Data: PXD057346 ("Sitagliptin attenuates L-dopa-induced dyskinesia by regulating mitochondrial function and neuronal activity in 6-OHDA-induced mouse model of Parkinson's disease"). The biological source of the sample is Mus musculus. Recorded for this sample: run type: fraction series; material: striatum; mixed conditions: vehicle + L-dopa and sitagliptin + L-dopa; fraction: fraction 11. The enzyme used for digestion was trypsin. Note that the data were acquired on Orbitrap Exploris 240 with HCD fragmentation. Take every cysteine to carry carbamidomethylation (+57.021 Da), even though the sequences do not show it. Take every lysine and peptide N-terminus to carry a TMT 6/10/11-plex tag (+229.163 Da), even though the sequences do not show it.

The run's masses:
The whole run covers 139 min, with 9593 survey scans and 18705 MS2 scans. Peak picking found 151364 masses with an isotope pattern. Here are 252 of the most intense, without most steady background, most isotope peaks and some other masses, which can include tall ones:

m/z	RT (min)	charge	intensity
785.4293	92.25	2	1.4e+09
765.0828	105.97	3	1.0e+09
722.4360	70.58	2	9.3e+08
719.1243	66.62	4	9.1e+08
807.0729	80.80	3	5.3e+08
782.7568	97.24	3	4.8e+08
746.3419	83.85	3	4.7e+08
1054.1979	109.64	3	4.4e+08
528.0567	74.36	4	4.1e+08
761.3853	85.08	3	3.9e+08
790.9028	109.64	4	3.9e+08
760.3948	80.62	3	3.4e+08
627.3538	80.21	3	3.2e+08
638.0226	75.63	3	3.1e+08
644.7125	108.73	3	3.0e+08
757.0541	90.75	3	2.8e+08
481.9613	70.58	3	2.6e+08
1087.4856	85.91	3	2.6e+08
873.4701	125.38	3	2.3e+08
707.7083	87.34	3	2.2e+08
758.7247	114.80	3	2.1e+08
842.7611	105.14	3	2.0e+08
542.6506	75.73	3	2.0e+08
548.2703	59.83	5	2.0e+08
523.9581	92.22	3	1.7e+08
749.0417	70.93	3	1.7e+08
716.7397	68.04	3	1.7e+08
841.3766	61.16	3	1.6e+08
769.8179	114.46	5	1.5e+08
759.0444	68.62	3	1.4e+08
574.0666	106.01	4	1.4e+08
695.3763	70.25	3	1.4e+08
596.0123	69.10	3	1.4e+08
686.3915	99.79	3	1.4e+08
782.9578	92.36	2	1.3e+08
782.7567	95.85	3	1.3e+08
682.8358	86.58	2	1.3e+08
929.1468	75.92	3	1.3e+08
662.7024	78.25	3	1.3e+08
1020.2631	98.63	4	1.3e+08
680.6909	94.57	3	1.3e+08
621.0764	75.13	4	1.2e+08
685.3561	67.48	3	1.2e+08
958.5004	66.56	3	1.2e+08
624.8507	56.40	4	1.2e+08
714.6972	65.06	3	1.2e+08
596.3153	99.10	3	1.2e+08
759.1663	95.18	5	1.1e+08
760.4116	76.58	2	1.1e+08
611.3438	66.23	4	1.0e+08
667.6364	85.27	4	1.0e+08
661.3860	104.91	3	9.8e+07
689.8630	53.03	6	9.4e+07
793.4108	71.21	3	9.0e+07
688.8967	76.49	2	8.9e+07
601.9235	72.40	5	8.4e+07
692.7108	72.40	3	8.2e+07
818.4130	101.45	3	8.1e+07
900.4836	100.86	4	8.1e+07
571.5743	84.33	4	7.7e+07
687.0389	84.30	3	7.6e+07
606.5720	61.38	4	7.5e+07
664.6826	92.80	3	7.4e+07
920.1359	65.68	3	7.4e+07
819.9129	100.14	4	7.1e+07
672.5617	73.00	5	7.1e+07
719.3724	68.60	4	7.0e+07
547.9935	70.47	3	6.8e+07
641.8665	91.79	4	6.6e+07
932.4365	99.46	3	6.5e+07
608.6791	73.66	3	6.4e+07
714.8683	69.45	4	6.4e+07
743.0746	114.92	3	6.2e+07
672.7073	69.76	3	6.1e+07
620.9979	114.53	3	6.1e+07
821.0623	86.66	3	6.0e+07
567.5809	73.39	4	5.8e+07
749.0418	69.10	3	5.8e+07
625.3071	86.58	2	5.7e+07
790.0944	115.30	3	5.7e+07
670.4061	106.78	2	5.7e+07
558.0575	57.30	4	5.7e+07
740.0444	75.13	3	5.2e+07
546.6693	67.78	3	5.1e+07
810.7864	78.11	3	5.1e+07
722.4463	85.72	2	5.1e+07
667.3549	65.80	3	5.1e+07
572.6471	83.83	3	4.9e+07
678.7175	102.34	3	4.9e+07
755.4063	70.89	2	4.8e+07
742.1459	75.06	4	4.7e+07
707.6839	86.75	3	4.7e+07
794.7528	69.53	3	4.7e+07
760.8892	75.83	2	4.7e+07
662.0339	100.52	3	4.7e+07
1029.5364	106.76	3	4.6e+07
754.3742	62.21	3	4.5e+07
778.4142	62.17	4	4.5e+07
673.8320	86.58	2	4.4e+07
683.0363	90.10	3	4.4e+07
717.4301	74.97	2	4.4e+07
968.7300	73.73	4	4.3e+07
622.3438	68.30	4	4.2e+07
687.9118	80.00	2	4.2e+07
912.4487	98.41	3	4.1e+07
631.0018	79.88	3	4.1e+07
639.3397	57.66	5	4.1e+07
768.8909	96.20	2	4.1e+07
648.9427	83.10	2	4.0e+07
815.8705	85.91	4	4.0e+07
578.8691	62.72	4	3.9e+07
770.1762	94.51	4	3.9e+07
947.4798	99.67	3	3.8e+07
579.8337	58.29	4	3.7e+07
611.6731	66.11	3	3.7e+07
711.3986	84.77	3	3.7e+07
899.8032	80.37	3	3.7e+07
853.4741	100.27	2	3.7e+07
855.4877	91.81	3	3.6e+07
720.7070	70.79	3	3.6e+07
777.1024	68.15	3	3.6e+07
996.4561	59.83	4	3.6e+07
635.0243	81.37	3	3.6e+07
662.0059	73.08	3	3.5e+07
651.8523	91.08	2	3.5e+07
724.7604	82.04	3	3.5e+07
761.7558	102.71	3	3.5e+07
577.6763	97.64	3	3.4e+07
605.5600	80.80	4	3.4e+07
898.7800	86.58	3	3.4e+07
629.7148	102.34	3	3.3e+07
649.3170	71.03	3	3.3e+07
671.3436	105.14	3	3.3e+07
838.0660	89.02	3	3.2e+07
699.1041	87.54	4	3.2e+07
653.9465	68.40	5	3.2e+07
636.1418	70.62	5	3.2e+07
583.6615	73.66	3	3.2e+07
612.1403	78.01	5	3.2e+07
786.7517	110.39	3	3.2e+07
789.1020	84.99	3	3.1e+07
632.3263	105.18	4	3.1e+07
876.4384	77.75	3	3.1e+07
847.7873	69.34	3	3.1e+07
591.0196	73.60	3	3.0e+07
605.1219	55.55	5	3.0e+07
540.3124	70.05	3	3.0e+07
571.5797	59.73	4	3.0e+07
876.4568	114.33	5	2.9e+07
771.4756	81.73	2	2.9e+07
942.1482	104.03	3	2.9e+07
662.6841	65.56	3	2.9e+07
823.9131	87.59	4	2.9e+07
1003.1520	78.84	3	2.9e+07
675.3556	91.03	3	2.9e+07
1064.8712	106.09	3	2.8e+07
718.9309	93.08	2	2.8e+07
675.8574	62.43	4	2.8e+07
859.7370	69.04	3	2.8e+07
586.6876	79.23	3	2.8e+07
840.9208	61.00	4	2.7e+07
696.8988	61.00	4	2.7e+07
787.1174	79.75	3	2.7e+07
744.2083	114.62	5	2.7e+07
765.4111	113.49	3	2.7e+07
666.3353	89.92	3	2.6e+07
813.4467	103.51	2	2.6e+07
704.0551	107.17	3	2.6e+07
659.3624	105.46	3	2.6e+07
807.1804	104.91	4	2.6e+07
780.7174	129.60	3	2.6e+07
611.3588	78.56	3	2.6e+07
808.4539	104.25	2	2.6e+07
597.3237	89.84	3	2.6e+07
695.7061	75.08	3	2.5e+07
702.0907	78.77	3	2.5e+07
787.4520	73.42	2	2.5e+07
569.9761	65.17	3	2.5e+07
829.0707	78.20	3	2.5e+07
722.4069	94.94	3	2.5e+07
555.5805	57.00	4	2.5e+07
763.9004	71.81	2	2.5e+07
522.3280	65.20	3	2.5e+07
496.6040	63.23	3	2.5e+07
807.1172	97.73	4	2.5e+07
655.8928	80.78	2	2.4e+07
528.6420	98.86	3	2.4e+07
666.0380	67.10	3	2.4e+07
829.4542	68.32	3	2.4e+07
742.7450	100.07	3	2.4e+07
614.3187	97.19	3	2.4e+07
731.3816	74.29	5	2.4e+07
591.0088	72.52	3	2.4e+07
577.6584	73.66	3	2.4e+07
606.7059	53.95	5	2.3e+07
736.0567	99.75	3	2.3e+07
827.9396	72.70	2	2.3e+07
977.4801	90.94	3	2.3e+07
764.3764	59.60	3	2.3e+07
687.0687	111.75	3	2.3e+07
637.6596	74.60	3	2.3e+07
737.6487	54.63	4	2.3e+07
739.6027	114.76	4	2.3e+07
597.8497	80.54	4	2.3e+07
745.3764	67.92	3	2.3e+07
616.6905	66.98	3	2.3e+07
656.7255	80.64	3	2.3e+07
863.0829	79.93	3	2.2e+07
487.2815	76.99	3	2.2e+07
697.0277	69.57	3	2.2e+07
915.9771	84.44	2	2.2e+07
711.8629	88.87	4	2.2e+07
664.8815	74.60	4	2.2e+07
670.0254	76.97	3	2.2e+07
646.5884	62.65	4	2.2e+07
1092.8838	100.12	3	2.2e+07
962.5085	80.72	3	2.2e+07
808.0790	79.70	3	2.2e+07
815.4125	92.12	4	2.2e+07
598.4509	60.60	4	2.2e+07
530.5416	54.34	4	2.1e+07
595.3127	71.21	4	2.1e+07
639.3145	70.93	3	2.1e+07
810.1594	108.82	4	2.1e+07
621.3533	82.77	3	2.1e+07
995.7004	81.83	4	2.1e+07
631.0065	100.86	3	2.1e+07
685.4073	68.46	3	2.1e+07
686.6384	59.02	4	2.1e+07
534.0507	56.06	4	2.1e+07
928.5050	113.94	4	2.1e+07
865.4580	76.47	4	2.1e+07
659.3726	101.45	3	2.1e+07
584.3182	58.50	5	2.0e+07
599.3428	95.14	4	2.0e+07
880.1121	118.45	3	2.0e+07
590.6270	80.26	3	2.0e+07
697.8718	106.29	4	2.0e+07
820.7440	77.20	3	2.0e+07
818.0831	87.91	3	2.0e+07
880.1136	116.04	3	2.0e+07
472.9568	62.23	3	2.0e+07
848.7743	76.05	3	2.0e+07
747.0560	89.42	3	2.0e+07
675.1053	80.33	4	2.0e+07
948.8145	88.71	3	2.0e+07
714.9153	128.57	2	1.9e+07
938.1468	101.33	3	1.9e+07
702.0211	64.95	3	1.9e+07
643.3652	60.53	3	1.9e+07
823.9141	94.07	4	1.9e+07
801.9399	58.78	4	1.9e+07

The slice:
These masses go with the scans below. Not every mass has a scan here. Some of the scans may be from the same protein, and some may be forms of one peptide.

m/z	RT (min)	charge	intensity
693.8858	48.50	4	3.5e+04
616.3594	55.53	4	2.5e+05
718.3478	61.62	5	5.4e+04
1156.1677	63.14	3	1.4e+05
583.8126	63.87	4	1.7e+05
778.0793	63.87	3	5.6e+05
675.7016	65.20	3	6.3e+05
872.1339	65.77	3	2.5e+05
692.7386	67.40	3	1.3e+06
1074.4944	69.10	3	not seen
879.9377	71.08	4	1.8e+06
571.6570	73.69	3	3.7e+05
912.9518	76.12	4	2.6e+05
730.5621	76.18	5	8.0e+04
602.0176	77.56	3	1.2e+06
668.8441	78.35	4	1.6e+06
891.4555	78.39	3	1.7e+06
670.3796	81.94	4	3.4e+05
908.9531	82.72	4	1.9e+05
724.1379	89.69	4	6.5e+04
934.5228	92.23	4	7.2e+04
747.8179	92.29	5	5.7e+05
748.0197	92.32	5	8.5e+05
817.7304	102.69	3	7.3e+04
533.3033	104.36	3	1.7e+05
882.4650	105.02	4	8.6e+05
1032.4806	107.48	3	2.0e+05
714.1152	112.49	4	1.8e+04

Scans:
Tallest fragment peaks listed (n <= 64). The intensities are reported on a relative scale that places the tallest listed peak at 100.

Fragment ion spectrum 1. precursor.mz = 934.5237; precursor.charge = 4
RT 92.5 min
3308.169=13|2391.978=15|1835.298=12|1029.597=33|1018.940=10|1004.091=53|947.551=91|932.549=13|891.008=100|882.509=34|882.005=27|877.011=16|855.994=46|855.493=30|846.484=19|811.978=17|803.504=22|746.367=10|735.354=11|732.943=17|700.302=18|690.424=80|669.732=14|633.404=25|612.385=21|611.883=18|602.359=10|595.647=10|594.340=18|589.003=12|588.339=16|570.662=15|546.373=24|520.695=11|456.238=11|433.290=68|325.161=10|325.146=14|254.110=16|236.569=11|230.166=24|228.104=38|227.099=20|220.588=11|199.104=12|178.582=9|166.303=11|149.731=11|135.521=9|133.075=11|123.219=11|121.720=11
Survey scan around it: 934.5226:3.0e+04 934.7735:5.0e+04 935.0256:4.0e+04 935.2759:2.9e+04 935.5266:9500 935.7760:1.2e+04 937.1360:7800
Explained peaks:
y2 +GK 433.290
y3 +L 546.373
y4 +S 633.404
y5 +G 690.424
y6 +L 803.504
y7 +E 932.549
y8 +P 1029.597
b4++ 611.883
b6++ +LE 732.943
b8++ +SA 811.978
b9++ +S 855.493
b9+++ 570.662
b10++ +A 891.008
b10+++ 594.340
b11++ +I 947.551
b12++ +L 1004.091
b12+++ 669.732
b9-H2O++ 846.484
b10-H2O++ 882.005
internal PE-CO 199.104
internal PE 227.099
internal PSSAL 456.238
cleaved tag 230.166
b4++ 13C 612.385
b9++ 13C 855.994
b10-H2O++ 13C 882.509
Call: KKYDLESASAILPSSALEDPELGSLGK
Probability: 0.99
From: Rab11 family-interacting protein 5 (Rab11fip5, Q8R361)

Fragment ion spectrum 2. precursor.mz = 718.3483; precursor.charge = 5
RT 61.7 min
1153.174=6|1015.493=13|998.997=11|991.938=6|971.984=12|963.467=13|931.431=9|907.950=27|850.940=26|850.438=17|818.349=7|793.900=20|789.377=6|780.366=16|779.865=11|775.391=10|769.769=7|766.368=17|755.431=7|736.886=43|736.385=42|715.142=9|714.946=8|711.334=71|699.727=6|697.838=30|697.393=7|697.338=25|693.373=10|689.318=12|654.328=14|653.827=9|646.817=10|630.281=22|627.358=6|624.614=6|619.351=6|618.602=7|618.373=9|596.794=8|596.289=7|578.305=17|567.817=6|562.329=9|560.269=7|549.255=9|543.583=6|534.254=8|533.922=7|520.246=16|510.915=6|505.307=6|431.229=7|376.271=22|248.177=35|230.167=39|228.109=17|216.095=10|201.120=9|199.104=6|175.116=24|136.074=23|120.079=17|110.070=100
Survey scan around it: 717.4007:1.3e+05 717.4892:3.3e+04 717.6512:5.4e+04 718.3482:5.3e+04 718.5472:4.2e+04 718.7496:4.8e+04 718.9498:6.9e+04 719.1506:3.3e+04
Explained peaks:
y1 +R 175.116
y3 +QQ 431.229
y4 +E 560.269
y5 +E 689.318
y6 +E 818.349
y7 +L 931.431
y12++ 736.385
y13++ +D 793.900
y14++ +L 850.438
y15++ +D 907.950
y16++ +Q 971.984
y17++ +S 1015.493
b3 +YNA 578.305
b8++ 596.289
b9++ +T 646.817
b10++ +E 711.334
b11++ +H 779.865
b11+++ 520.246
b12+++ +S 549.255
b14+++ +QD 630.281
y16-NH3++ 963.467
prec-NH3^5 714.946
internal SQ 216.095
H immonium 110.070
Y immonium 136.074
cleaved tag 230.167
b8++ 13C 596.794
prec-NH3^5 13C 715.142
y12++ 13C 736.886
b11++ 13C 780.366
y14++ 13C 850.940
Call: YNAVNERDTEHSQDLDSALLRLEEEQQR
Probability: 0.99
From: Isoform 2 of Rootletin (Crocc, Q8CJ40-2)

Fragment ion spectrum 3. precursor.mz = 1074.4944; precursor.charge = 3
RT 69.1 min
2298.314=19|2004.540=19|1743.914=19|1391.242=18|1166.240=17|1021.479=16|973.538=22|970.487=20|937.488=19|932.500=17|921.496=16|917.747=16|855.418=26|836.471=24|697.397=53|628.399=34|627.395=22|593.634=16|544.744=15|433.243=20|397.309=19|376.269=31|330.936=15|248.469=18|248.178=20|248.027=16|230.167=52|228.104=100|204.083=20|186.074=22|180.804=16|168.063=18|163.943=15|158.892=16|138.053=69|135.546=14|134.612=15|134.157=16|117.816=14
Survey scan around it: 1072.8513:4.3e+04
Explained peaks: no ion series assigned
Call: none found

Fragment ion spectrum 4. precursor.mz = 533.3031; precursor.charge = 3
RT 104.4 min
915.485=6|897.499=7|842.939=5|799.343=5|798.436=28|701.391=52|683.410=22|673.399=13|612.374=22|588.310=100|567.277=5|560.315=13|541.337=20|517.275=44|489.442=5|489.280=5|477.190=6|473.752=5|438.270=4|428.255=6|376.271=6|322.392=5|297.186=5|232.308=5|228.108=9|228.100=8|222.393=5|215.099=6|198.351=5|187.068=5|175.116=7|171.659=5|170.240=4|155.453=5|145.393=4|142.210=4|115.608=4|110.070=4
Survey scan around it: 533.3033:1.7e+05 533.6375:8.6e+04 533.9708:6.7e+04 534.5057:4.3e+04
Explained peaks:
y1 +R 175.116
y4 +S(-h2o)AL 428.255
y5 +L 541.337
y6 +A 612.374
y7 +A 683.410
y8 +D 798.436
y9 +V 897.499
b3 +TGE 517.275
b4 +A 588.310
b5 +I 701.391
b7 +VD 915.485
a3 489.280
a4 560.315
a5 673.399
internal GE 187.068
internal VD 215.099
Call: TGEAIVDAALS(-h2o)ALR
Probability: 0.85
From: Protein disulfide-isomerase A6 (Pdia6, Q922R8)

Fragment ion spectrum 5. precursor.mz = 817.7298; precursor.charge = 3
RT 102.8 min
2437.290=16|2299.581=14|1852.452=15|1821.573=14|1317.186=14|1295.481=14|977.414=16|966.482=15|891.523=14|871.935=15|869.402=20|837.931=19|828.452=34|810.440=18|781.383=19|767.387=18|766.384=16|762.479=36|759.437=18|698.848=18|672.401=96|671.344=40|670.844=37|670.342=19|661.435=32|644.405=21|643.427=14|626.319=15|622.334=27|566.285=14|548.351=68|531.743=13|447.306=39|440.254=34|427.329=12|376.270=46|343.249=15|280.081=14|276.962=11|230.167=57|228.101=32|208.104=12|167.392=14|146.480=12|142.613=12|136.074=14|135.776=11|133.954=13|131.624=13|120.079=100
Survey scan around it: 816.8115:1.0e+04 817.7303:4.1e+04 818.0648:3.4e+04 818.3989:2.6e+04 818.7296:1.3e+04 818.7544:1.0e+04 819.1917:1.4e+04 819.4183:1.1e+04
Explained peaks: no ion series assigned
Call: no confident match

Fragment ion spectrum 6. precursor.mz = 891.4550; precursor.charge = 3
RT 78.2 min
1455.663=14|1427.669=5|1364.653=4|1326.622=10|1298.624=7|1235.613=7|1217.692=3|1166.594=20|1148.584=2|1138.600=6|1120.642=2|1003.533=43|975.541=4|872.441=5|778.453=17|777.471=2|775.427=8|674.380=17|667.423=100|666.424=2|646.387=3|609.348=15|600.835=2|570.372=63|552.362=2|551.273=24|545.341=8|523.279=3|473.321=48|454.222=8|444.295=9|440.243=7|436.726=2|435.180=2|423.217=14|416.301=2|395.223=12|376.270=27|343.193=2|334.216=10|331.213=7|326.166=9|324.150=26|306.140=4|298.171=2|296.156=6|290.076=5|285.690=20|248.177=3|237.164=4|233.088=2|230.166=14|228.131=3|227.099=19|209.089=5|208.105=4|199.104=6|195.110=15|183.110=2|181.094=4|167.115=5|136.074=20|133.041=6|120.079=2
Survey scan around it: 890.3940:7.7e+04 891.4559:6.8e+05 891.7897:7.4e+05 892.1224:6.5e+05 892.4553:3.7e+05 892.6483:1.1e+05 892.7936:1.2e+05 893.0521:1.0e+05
Explained peaks:
y1 +K 376.270
y2 +P 473.321
y2++ 237.164
y3 +P 570.372
y3++ 285.690
y4 +P 667.423
y4++ 334.216
y8 1120.642
y9 +P 1217.692
y9++ 609.348
b1 +T 331.213
b2 +L 444.295
b3 +T 545.341
b4 +E 674.380
b5 +T 775.427
b7 +DL 1003.533
b8 +Y 1166.594
b9 +C 1326.622
b10 +E 1455.663
y3-H2O 552.362
y5-NH3 778.453
y9-NH3++ 600.835
b6-H2O 872.441
b8-H2O 1148.584
a2 416.301
a4 646.387
a7 975.541
a8 1138.600
a9 1298.624
a10 1427.669
internal PP-CO 167.115
internal PP 195.110
internal EP-CO 199.104
internal EP-H2O 209.089
internal EP 227.099
internal VQ 228.131
internal CE 290.076
internal EPP-H2O 306.140
internal EPP 324.150
internal PEV 326.166
internal PPEV 423.217
internal PEVQ 454.222
internal PPEVQ 551.273
C(cam) immonium 133.041
Y immonium 136.074
cleaved tag 230.166
Call: TLTETDLYCEPPEVQPPPK
Probability: 0.99
From: Plexin-B2 (Plxnb2, B2RXS4)

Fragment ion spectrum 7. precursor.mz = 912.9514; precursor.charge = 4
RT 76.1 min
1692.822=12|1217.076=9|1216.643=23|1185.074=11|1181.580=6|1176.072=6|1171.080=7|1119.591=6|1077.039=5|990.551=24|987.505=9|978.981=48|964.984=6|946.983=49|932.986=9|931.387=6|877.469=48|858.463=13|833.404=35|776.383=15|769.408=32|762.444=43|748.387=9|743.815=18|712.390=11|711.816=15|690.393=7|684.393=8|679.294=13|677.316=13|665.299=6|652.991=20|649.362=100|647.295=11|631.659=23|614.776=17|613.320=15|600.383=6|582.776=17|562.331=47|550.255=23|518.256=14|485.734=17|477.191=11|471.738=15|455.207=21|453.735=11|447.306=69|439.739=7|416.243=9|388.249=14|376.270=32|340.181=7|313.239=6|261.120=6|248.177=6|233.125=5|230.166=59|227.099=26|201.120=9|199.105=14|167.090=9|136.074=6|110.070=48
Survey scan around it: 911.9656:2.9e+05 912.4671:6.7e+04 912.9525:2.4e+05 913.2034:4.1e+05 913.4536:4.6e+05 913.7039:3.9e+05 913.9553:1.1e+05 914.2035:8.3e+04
Explained peaks:
y1 +K 376.270
y2 +A 447.306
y3 +D 562.331
y4 +S 649.362
y5 +L 762.444
y6 +D 877.469
y7 +L 990.551
y8 +E 1119.591
y9 +P 1216.643
y13 1692.822
b1 +W 416.243
b3 +M(ox)N 677.316
b4 +V 776.383
b5 +G 833.404
b6++ +H 485.734
b7++ +E 550.255
b8++ +E 614.776
b9++ +E 679.294
b10++ +E 743.815
b12++ +LK 978.981
b12+++ 652.991
b16++ 1217.076
b3-CH4SO 613.320
b4-CH4SO 712.390
b5-CH4SO 769.408
a1 388.249
a4 748.387
internal EP-CO 199.105
internal LS 201.120
internal EP 227.099
internal PY-CO 233.125
internal PY 261.120
internal PEL 340.181
internal PELD 455.207
internal PYSE 477.191
internal ELK 600.383
H immonium 110.070
Y immonium 136.074
cleaved tag 230.166
Call: WM(ox)NVGHEEEELKPYSEPELDLSDAK
Probability: 0.99
From: Serine/threonine-protein kinase MARK1 (Mark1, Q8VHJ5)

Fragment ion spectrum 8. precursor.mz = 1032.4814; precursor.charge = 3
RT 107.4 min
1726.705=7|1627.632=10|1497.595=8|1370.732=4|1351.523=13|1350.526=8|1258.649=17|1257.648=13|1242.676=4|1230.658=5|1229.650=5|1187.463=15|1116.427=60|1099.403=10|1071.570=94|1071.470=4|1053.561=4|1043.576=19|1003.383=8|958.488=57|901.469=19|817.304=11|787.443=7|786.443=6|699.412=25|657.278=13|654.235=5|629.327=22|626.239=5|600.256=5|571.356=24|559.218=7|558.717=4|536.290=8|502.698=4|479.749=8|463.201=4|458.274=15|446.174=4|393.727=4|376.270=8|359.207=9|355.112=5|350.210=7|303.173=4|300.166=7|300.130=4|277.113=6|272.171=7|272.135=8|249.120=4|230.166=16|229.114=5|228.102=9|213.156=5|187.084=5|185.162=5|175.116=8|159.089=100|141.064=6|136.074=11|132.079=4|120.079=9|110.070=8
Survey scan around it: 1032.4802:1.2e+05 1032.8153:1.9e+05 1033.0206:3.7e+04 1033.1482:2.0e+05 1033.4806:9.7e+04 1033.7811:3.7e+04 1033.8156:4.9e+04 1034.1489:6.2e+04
Explained peaks:
y1 +R 175.116
y2 +Q 303.173
y3 +C 463.201
y4 +H 600.256
y5 +G 657.278
y6 +C 817.304
y7 +W 1003.383
y8 +P(ox) 1116.427
y8++ 558.717
y9 +A 1187.463
y10 +Y 1350.526
y11 +F 1497.595
b1 +E 359.207
b2 +V 458.274
b3 +I 571.356
b4 +Q 699.412
b5 +S 786.443
b6 +D 901.469
b7 +G 958.488
b8 +L 1071.570
b9 +W 1257.648
b10 +L 1370.732
y3-NH3 446.174
y8-NH3 1099.403
b8-H2O 1053.561
a8 1043.576
a9 1229.650
internal VI-CO 185.162
internal VI 213.156
internal VE 229.114
internal EF-CO 249.120
internal P(ox)W-CO 272.135
internal LW-CO 272.171
internal EF 277.113
internal P(ox)W 300.130
internal LW 300.166
internal CGH 355.112
internal P(ox)WCGH 654.235
H immonium 110.070
F immonium 120.079
Y immonium 136.074
W immonium 159.089
cleaved tag 230.166
a9 13C 1230.658
b9 13C 1258.649
y10 13C 1351.523
Call: EVIQSDGLWLVEFYAP(ox)WCGHCQR
Probability: 0.50
Not ruled out: EVIQSDGLWLVEFYAPW(ox)CGHCQR (0.40)
The doubt is over which residue is modified.
From: Protein disulfide-isomerase A6 (Pdia6, Q922R8)

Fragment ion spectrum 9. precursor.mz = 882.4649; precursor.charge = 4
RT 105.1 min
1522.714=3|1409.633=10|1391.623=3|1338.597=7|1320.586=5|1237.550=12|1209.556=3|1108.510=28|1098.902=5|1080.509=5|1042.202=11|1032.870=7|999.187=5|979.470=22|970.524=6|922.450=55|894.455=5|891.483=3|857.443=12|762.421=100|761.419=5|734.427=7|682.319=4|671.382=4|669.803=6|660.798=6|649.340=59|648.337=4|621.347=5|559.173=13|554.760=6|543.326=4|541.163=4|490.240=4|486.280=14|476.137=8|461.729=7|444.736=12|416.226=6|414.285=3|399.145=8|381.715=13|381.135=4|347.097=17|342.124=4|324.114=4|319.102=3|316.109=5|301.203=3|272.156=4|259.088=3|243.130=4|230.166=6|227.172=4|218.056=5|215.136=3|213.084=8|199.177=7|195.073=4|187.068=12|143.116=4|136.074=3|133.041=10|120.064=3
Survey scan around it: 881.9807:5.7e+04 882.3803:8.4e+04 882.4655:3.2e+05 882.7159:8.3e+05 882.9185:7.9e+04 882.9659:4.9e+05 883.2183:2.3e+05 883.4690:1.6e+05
Explained peaks:
y1 +T 120.064
b1 +A 301.203
b2 +I 414.285
b3 +E 543.326
b4 +Q 671.382
b6 +AD 857.443
b7 +L 970.524
b23+++ 999.187
b24+++ +E 1042.202
b26+++ +IG 1098.902
y2-H2O 215.136
y3-H2O 272.156
y12-NH3++ 649.340
cleaved tag 230.166
Call: AIEQADLLQEDAKEAETPRSVLEEIGLT
Probability: 0.90
From: AP-1 complex subunit sigma-2 (Ap1s2, Q9DB50)

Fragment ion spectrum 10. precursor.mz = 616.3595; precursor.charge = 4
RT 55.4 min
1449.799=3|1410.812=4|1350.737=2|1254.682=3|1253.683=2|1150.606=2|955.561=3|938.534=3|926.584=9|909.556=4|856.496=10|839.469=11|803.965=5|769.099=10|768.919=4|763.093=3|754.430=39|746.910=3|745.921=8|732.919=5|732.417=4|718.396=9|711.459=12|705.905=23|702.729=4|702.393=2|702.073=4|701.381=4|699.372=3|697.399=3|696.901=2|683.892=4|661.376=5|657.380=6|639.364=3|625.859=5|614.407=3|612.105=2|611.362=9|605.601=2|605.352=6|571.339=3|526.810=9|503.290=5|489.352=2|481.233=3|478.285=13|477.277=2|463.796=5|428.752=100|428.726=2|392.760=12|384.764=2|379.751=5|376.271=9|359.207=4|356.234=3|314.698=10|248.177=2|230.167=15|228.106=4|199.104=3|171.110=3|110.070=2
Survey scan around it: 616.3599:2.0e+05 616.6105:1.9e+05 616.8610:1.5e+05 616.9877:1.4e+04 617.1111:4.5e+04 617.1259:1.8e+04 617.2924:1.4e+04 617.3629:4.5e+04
Explained peaks:
y1 +K 376.271
y6 926.584
y6++ 463.796
y8++ +NT 571.339
y10++ +TA 657.380
y11 +P 1410.812
y11++ 705.905
y12++ +P 754.430
y12+++ 503.290
y13++ +V 803.965
y17+++ 702.073
b1 +E 359.207
b3++ +LR 314.698
b5 +ID 856.496
b5++ 428.752
b6 +V 955.561
b6++ 478.285
b7++ +P 526.810
b9++ +PT 625.859
b10++ +A 661.376
b11++ +N 718.396
b12++ +T 768.919
y3-NH3 614.407
y4-NH3 711.459
y4-NH3++ 356.234
y6-NH3 909.556
y11-H2O++ 696.901
y11-NH3++ 697.399
y12-NH3++ 745.921
b3-NH3 611.362
b5-NH3 839.469
b6-NH3 938.534
prec-NH3++++ 612.105
internal PT-CO 171.110
internal PT 199.104
internal PPTAN 481.233
cleaved tag 230.167
Call: ELRIDVPPTANTPTPVRK
Probability: 0.99
From: Arf-GAP with GTPase, ANK repeat and PH domain-containing protein 1 (Agap1, Q8BXK8)

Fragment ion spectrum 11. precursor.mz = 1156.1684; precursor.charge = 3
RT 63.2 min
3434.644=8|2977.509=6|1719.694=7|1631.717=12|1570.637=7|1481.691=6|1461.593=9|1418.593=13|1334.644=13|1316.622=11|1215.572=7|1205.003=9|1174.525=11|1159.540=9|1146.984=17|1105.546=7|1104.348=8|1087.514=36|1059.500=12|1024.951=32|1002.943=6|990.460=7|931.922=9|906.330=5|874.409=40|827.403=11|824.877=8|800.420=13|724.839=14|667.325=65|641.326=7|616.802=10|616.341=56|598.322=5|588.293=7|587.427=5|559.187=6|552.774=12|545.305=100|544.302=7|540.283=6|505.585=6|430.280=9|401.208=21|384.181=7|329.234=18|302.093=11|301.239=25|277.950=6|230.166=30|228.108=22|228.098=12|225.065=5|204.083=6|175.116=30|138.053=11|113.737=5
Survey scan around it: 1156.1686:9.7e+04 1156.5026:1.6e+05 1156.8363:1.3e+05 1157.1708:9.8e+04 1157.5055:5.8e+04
Explained peaks:
y1 +R 175.116
y3 +PE 401.208
y8++ 552.774
y9++ +A 588.293
y10++ +G 616.802
y11++ +T 667.325
y12++ +D 724.839
y14++ +AE 824.877
y15++ +V 874.409
y16++ +D 931.922
y18++ +GE 1024.951
y20++ +ED 1146.984
y27++ 1461.593
b1 +V 329.234
b2 +T 430.280
b3 +D 545.305
b4 +A 616.341
b6 +PS 800.420
b9 +SGD 1059.500
b10 +D 1174.525
b12 +ED 1418.593
y3-NH3 384.181
y4-NH3 540.283
y5-NH3 641.326
y6-NH3 827.403
y7-NH3 990.460
y8-NH3 1087.514
y10-NH3 1215.572
y11-NH3 1316.622
y14-NH3 1631.717
a1 301.239
internal EDG 302.093
internal PSSGDD 559.187
cleaved tag 230.166
Call: VTDAPSSGDDEDGEDVAEDTGAPYWTRPER
Probability: 0.99
From: Fibroblast growth factor receptor 3 (Fgfr3, Q61851)

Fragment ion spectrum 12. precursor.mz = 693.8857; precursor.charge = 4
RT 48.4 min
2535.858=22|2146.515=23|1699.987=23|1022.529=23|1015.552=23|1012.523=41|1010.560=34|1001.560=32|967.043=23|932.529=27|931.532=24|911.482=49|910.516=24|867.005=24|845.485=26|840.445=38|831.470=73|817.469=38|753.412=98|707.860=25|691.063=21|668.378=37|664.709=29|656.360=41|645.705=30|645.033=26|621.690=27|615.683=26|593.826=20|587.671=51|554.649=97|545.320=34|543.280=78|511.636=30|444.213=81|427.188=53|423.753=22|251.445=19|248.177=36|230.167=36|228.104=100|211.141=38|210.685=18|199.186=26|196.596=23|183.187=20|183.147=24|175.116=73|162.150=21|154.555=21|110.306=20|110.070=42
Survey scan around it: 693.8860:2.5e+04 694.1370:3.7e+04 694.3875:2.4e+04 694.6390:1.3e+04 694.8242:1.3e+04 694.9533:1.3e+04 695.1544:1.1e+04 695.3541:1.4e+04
Explained peaks:
y1 +R 175.116
y4 +GPD 444.213
y5 +V 543.280
y6 +L 656.360
y7 +P 753.412
y8 +S 840.445
y9 +A 911.482
y10 +T 1012.523
b6 845.485
b11+++ 511.636
b12++ +E 831.470
b12+++ 554.649
b13+++ +V 587.671
b14++ +T 931.532
b15++ +A 967.043
b15+++ 645.033
b16++ +S 1010.560
y4-NH3 427.188
b16-H2O++ 1001.560
internal PL-CO 183.147
internal PL 211.141
cleaved tag 230.167
Call: RLGSTTVGSKSEVTASPLVGPDR
Probability: 0.90
From: Serine/threonine-protein kinase MARK1 (Mark1, Q8VHJ5)

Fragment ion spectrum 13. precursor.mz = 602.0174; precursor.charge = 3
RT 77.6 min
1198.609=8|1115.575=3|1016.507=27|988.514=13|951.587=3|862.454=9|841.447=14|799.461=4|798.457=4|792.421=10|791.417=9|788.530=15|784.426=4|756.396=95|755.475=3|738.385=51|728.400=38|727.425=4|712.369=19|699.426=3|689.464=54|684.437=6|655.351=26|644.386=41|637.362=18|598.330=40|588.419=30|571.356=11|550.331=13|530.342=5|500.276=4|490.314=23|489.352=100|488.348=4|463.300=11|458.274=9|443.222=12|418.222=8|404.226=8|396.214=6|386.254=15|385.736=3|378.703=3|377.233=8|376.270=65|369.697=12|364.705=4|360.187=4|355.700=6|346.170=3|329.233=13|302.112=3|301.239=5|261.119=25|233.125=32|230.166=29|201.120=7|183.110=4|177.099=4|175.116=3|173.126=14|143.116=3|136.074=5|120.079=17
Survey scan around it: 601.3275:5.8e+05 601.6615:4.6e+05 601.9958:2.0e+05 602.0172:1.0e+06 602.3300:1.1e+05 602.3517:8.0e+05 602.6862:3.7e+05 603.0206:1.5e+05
Explained peaks:
y1 +K 376.270
y2 +L 489.352
y3 +V 588.419
y4 +T 689.464
y5 +V 788.530
y6 +Y 951.587
b1 +V 329.233
b2 +G 386.254
b4 +PD 598.330
b5 +G 655.351
b6 +T 756.396
b8 +PY 1016.507
b9 +V 1115.575
b6-H2O 738.385
b10-H2O 1198.609
a1 301.239
a6 728.400
a8 988.514
internal VT-CO 173.126
internal VT-H2O 183.110
internal VT 201.120
internal PY-CO 233.125
internal PY 261.119
internal PYV 360.187
Y immonium 136.074
cleaved tag 230.166
Call: VGPDGTPYVTVLK
Probability: 0.99
From: Fibroblast growth factor receptor 3 (Fgfr3, Q61851)
Likely co-fragmented peptide: FLPGM(ox)AVGFSSSK, 3+, precursor 601.33. Ions: y2 463.300, b2 490.314, y3 550.331, y4 637.362, b4 644.386, y5 784.426, b5 791.417, y6 841.447, b6 862.454

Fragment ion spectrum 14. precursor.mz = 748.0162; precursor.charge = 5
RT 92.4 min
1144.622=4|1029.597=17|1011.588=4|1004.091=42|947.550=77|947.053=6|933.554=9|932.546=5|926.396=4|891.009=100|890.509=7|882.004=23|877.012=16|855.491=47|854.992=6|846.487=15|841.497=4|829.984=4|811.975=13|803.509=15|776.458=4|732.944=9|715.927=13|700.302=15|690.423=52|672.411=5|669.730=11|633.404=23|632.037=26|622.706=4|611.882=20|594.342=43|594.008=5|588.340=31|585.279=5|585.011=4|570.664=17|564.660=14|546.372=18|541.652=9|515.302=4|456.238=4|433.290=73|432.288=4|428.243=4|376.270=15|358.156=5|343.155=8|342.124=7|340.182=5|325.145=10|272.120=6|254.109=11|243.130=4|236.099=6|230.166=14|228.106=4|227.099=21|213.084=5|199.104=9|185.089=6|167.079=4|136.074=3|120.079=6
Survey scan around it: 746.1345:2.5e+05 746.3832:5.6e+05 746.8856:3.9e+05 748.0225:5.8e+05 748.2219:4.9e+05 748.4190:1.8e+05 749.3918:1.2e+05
Explained peaks:
y1 +K 376.270
y2 +G 433.290
y3 +L 546.372
y4 +S 633.404
y5 +G 690.423
y6 +L 803.509
y7 +E 932.546
y8 +P 1029.597
y8++ 515.302
y9 +D 1144.622
b4++ 611.882
b6++ +LE 732.944
b7++ +S 776.458
b8++ +A 811.975
b8+++ 541.652
b9++ +S 855.491
b9+++ 570.664
b10++ +A 891.009
b10+++ 594.342
b11++ +I 947.550
b11+++ 632.037
b12++ +L 1004.091
b12+++ 669.730
y5-H2O 672.411
y8-H2O 1011.588
b9-H2O++ 846.487
b10-H2O++ 882.004
internal PS-H2O 167.079
internal PS 185.089
internal PE-CO 199.104
internal DP 213.084
internal PE 227.099
internal LE 243.130
internal PSS-H2O 254.109
internal PSS 272.120
internal PEL 340.182
internal EDP 342.124
internal PSSA 343.155
internal DLE 358.156
internal PSSAL 456.238
internal PSSALE 585.279
Y immonium 136.074
cleaved tag 230.166
y7 13C 933.554
Call: KKYDLESASAILPSSALEDPELGSLGK picked at isotope +1
Probability: 0.90
From: Rab11 family-interacting protein 5 (Rab11fip5, Q8R361)

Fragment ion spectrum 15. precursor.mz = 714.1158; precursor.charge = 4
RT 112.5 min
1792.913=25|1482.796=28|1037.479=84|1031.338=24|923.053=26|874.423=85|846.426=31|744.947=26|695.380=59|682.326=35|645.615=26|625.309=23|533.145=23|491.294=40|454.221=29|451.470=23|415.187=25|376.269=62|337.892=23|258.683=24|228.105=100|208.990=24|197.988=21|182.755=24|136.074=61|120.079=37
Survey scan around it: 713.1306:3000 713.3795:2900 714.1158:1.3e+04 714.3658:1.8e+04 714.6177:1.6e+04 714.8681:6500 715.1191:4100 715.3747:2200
Explained peaks:
y1 +K 376.269
y2 +D 491.294
y4 +GF 695.380
b6 874.423
b7 +Y 1037.479
a6 846.426
internal PLDQ 454.221
internal PLDQID 682.326
F immonium 120.079
Y immonium 136.074
Call: VTEEGEYIPLDQIDIDVGFDK
Probability: 0.90
From: ATP-sensitive inward rectifier potassium channel 12 (Kcnj12, P52187)

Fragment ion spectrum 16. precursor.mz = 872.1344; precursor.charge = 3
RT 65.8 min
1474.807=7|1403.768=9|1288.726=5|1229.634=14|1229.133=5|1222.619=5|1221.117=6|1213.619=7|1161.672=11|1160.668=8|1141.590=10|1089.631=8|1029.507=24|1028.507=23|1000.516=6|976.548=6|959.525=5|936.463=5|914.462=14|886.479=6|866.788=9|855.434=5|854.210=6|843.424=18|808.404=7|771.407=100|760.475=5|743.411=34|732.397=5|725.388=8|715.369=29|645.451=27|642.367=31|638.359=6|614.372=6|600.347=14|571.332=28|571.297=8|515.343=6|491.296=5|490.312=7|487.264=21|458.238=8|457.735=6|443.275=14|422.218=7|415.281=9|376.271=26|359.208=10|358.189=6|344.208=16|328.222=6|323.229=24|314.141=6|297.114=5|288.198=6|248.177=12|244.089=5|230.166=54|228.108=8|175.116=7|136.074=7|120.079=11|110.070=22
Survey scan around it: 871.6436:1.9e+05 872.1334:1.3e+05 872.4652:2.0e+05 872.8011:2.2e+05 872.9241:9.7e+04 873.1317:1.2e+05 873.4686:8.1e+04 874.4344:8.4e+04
Explained peaks:
y1 +K 376.271
y3 +IR 645.451
y3++ 323.229
y4 +D 760.475
y6 +SE 976.548
y7 +L 1089.631
y8 +A 1160.668
y9 +Q 1288.726
y14++ 886.479
b1 +E 359.208
b2 +Q 487.264
b3 +L 600.347
b4 +D 715.369
b5 +Q 843.424
b6 +A 914.462
b7 +N 1028.507
b8 +L 1141.590
y2-NH3 515.343
y6-NH3 959.525
a7 1000.516
internal QAN 314.141
cleaved tag 230.166
b7 13C 1029.507
Call: EQLDQANLANQALSEDIRK
Probability: 0.99
From: Isoform 2 of Rootletin (Crocc, Q8CJ40-2) (or a close relative)

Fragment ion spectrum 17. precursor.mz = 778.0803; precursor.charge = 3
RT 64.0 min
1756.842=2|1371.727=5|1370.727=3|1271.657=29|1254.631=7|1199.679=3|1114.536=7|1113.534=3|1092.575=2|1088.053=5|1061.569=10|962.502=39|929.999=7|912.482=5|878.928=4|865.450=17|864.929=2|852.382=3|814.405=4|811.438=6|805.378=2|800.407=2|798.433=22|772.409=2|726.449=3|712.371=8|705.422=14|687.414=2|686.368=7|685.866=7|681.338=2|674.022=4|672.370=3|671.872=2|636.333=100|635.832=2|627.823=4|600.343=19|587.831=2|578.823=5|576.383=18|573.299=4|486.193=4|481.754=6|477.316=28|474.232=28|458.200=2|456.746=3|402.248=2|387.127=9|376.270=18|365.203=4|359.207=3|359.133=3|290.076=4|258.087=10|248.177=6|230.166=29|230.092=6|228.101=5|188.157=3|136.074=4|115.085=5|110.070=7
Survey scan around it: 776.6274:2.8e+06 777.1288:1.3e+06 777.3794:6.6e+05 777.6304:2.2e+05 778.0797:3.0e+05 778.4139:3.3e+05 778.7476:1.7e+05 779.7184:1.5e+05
Explained peaks:
y1 +K 376.270
y2 +T 477.316
y3 +V 576.383
y4 +E 705.422
y5 +C 865.450
y6 +P 962.502
y6++ 481.754
y7 +V 1061.569
y14++ 929.999
b1 +E 359.207
b2 +D 474.232
b3 +V 573.299
b4++ +R 365.203
b8++ 578.823
b9 +D 1271.657
b9++ 636.333
b10 +V 1370.727
b10++ 685.866
b12++ +PC 814.405
b13 +E 1756.842
b13++ 878.928
y4-H2O 687.414
b4-NH3 712.371
b5-NH3 811.438
b6-NH3 912.482
b6-NH3++ 456.746
b9-NH3 1254.631
b9-NH3++ 627.823
prec-NH3+++ 772.409
internal PC-CO 230.092
internal PC 258.087
internal CE 290.076
internal PCE 387.127
internal VPCE 486.193
cleaved tag 230.166
b10++ 13C 686.368
b10 13C 1371.727
Call: EDVRVTLNDVPCEVTK
Probability: 0.99
From: Plexin-B2 (Plxnb2, B2RXS4)

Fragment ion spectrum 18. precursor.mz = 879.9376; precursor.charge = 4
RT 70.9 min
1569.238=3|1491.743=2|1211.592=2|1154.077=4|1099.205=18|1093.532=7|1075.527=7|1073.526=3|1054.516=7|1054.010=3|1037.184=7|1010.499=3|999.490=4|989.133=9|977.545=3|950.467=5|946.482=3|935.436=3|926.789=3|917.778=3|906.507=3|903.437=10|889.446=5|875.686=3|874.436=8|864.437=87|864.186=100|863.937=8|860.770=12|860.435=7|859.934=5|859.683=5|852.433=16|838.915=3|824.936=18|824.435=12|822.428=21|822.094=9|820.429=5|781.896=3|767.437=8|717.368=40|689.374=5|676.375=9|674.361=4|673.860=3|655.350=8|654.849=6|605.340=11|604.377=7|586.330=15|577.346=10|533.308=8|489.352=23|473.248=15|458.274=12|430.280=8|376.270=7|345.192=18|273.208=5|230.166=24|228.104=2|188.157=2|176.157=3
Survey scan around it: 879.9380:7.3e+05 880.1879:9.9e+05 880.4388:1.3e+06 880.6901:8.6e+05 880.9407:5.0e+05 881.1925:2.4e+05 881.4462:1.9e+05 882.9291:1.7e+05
Explained peaks:
y1 +K 376.270
y2 +L 489.352
y3 +D 604.377
y4 +Y 767.437
y7++ +AAR 533.308
y9++ +NE 654.849
y12++ +PIE 824.435
y15++ +ENE 1010.499
y16++ +S 1054.010
y17+++ +K 822.094
y18+++ +D 860.435
b1 +D 345.192
b2 +I 458.274
b3 +F 605.340
b4 +A 676.375
b12++ 935.436
y5-NH3 906.507
y6-NH3 977.545
b6-CH4SO 874.436
a2 430.280
a3 577.346
prec-CH4SO++++ 863.937
prec-NH3++++ 875.686
cleaved tag 230.166
y9++ 13C 655.350
y17+++ 13C 822.428
y12++ 13C 824.936
y18+++ 13C 860.770
y16++ 13C 1054.516
Call: DIFAM(ox)DDKSENEPIENEAARYDLK
Probability: 0.99
From: Succinate--CoA ligase [GDP-forming] subunit beta, mitochondrial (Suclg2, Q9Z2I8)

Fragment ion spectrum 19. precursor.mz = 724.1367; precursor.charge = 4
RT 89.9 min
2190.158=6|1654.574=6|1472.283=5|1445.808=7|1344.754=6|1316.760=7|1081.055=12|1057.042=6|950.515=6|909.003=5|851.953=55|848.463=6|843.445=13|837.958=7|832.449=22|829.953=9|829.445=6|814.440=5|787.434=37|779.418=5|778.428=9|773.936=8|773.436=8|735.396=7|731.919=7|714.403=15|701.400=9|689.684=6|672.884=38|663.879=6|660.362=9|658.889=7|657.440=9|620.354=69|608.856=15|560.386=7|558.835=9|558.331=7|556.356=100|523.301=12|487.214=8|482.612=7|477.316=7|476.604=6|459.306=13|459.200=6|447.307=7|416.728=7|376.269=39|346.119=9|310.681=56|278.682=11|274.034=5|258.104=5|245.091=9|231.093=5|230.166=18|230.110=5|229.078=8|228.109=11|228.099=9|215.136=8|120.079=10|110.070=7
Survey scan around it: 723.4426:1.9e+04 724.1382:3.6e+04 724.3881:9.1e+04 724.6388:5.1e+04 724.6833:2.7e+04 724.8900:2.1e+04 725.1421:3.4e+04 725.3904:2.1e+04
Explained peaks:
y1 +K 376.269
y2 +M(ox) 523.301
y3 +P 620.354
y3++ 310.681
y5 +DI 848.463
b7++ 558.331
b8++ +T 608.856
b9 +Q 1344.754
b9++ 672.884
b10 +T 1445.808
b11++ +Q 787.434
b12++ +E 851.953
b16++ 1081.055
y2-CH4SO 459.306
y3-CH4SO 556.356
y3-CH4SO++ 278.682
b9-H2O++ 663.879
b10-H2O++ 714.403
b11-H2O++ 778.428
b12-NH3++ 843.445
b14-NH3++ 950.515
a9 1316.760
internal IT 215.136
internal TQ 230.110
internal ET 231.093
internal PM(ox) 245.091
internal QE 258.104
internal TED 346.119
internal ITED 459.200
F immonium 120.079
cleaved tag 230.166
b7++ 13C 558.835
Call: LRLFLNETQTQEITEDIPM(ox)K
Probability: 0.99
From: Isoleucine--tRNA ligase, cytoplasmic (Iars1, Q8BU30)

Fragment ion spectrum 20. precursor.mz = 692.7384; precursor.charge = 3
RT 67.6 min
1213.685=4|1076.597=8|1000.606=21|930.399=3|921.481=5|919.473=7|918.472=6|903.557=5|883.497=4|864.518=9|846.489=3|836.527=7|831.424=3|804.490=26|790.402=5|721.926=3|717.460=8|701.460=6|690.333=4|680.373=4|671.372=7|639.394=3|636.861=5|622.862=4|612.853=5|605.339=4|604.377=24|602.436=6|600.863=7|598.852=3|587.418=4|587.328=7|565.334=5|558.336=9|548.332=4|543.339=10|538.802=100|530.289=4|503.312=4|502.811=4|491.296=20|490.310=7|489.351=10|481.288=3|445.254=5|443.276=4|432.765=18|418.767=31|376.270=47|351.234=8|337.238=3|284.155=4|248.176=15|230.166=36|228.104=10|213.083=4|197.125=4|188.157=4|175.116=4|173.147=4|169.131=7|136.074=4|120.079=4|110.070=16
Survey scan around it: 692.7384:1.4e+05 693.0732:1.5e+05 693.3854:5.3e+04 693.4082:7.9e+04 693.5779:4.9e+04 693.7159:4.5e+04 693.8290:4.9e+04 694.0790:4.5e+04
Explained peaks:
y1 +K 376.270
y2 +D 491.296
y3 +I 604.377
y4 +I 717.460
y5 +S 804.490
y6 +V 903.557
y7 +P 1000.606
b1 +K 587.418
b2 +N 701.460
b2++ 351.234
b3 +Y 864.518
b3++ 432.765
b4++ +P 481.288
b5 +D 1076.597
b5++ 538.802
b6++ +P 587.328
b7++ +V 636.861
b8++ +S 680.373
y6-H2O++ 443.276
b5-NH3++ 530.289
b8-H2O++ 671.372
a3 836.527
internal PV-CO 169.131
internal PV 197.125
internal PD 213.083
internal PVS 284.155
Y immonium 136.074
cleaved tag 230.166
Call: KNYPDPVSIIDK
Probability: 0.99
From: Isoleucine--tRNA ligase, cytoplasmic (Iars1, Q8BU30)

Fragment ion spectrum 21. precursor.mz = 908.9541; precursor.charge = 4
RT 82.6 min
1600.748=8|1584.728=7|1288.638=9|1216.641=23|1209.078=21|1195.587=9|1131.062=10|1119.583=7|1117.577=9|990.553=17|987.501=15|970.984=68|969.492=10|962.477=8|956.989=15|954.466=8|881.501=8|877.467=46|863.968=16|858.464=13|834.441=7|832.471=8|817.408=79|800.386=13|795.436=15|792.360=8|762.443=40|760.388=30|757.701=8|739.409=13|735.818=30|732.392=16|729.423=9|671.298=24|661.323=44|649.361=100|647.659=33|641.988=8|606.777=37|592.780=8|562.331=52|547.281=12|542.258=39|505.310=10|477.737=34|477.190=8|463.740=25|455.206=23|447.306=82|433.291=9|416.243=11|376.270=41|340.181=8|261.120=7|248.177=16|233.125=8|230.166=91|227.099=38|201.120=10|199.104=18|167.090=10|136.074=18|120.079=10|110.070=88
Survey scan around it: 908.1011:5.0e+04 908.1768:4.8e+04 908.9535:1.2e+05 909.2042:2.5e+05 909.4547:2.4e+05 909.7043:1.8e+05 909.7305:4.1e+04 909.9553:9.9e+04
Against scan 7, the neutral mass is about 15.99 Da lighter. Shared peaks include that scan's y2, y3, y4, y5, y6, y7, y8 and y9. Moved by the same mass, divided by the ion's charge: that scan's b3 to 661.323, b4 to 760.388, b5 to 817.408, b6++ to 477.737, b7++ to 542.258.
Explained peaks:
y1 +K 376.270
y2 +A 447.306
y3 +D 562.331
y4 +S 649.361
y5 +L 762.443
y6 +D 877.467
y7 +L 990.553
y8 +E 1119.583
y9 +P 1216.641
b1 +W 416.243
b2 +M 547.281
b3 +N 661.323
b4 +V 760.388
b5 +G 817.408
b6 +H 954.466
b6++ 477.737
b7++ +E 542.258
b8++ +E 606.777
b9++ +E 671.298
b10++ +E 735.818
b11++ +L 792.360
b12++ +K 970.984
b12+++ 647.659
b16++ 1209.078
b5-NH3 800.386
b12-NH3++ 962.477
b23-H2O++ 1584.728
a4 732.392
internal EP-CO 199.104
internal LS 201.120
internal EP 227.099
internal PY-CO 233.125
internal PY 261.120
internal PEL 340.181
internal PELD 455.206
internal PYSE 477.190
internal EELK 729.423
H immonium 110.070
Y immonium 136.074
cleaved tag 230.166
Call: WMNVGHEEEELKPYSEPELDLSDAK
Probability: 0.99
From: Serine/threonine-protein kinase MARK1 (Mark1, Q8VHJ5)

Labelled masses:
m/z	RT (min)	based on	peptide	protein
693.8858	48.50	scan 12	RLGSTTVGSKSEVTASPLVGPDR	Mark1
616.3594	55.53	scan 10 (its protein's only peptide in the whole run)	ELRIDVPPTANTPTPVRK	Agap1 (rests on one peptide)
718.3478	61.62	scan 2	YNAVNERDTEHSQDLDSALLRLEEEQQR	Crocc
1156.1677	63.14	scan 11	VTDAPSSGDDEDGEDVAEDTGAPYWTRPER	Fgfr3
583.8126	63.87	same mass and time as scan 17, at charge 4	EDVRVTLNDVPCEVTK	Plxnb2
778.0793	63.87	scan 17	EDVRVTLNDVPCEVTK	Plxnb2
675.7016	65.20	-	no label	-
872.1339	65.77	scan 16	EQLDQANLANQALSEDIRK	Crocc (or a close relative)
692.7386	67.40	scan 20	KNYPDPVSIIDK	Iars1
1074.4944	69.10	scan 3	no label	-
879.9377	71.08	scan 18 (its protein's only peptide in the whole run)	DIFAM(ox)DDKSENEPIENEAARYDLK	Suclg2 (rests on one peptide)
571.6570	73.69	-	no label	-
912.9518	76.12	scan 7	WM(ox)NVGHEEEELKPYSEPELDLSDAK	Mark1
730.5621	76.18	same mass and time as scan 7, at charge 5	WM(ox)NVGHEEEELKPYSEPELDLSDAK	Mark1
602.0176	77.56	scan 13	VGPDGTPYVTVLK	Fgfr3
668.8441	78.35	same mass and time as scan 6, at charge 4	TLTETDLYCEPPEVQPPPK	Plxnb2
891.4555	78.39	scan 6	TLTETDLYCEPPEVQPPPK	Plxnb2
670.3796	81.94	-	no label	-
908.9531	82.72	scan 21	WMNVGHEEEELKPYSEPELDLSDAK	Mark1
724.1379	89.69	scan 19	LRLFLNETQTQEITEDIPM(ox)K	Iars1
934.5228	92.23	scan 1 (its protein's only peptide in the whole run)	KKYDLESASAILPSSALEDPELGSLGK	Rab11fip5 (rests on one peptide)
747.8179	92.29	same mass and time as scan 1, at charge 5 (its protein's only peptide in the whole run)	KKYDLESASAILPSSALEDPELGSLGK	Rab11fip5 (rests on one peptide)
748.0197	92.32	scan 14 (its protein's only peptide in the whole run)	KKYDLESASAILPSSALEDPELGSLGK picked at isotope +1	Rab11fip5 (rests on one peptide)
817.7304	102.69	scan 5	no label	-
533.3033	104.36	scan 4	TGEAIVDAALS(-h2o)ALR	Pdia6
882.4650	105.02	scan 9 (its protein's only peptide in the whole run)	AIEQADLLQEDAKEAETPRSVLEEIGLT	Ap1s2 (rests on one peptide)
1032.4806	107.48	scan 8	EVIQSDGLWLVEFYAP(ox)WCGHCQR (site uncertain)	Pdia6
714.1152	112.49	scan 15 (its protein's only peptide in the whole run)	VTEEGEYIPLDQIDIDVGFDK	Kcnj12 (rests on one peptide)

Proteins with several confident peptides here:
- Scans 2 and 16: 2 peptides of Isoform 2 of Rootletin (Crocc, Q8CJ40-2). These scans cover residues 39-66 and 79-97 of its 1845 residues. 1 of the peptides could also come from a close relative.
- Scans 4 and 8: 2 peptides of Protein disulfide-isomerase A6 (Pdia6, Q922R8). These scans cover residues 38-60 and 119-132 of its 440 residues.
- Scans 6 and 17: 2 peptides of Plexin-B2 (Plxnb2, B2RXS4). These scans cover residues 929-944 and 1145-1163 of its 1842 residues.
- Scans 7, 12 and 21: 2 peptides of Serine/threonine-protein kinase MARK1 (Mark1, Q8VHJ5). These scans cover residues 310-334 and 460-482 of its 795 residues.
- Scans 11 and 13: 2 peptides of Fibroblast growth factor receptor 3 (Fgfr3, Q61851). These scans cover residues 123-152 and 292-304 of its 801 residues.
- Scans 19 and 20: 2 peptides of Isoleucine--tRNA ligase, cytoplasmic (Iars1, Q8BU30). These scans cover residues 606-617 and 1225-1244 of its 1262 residues.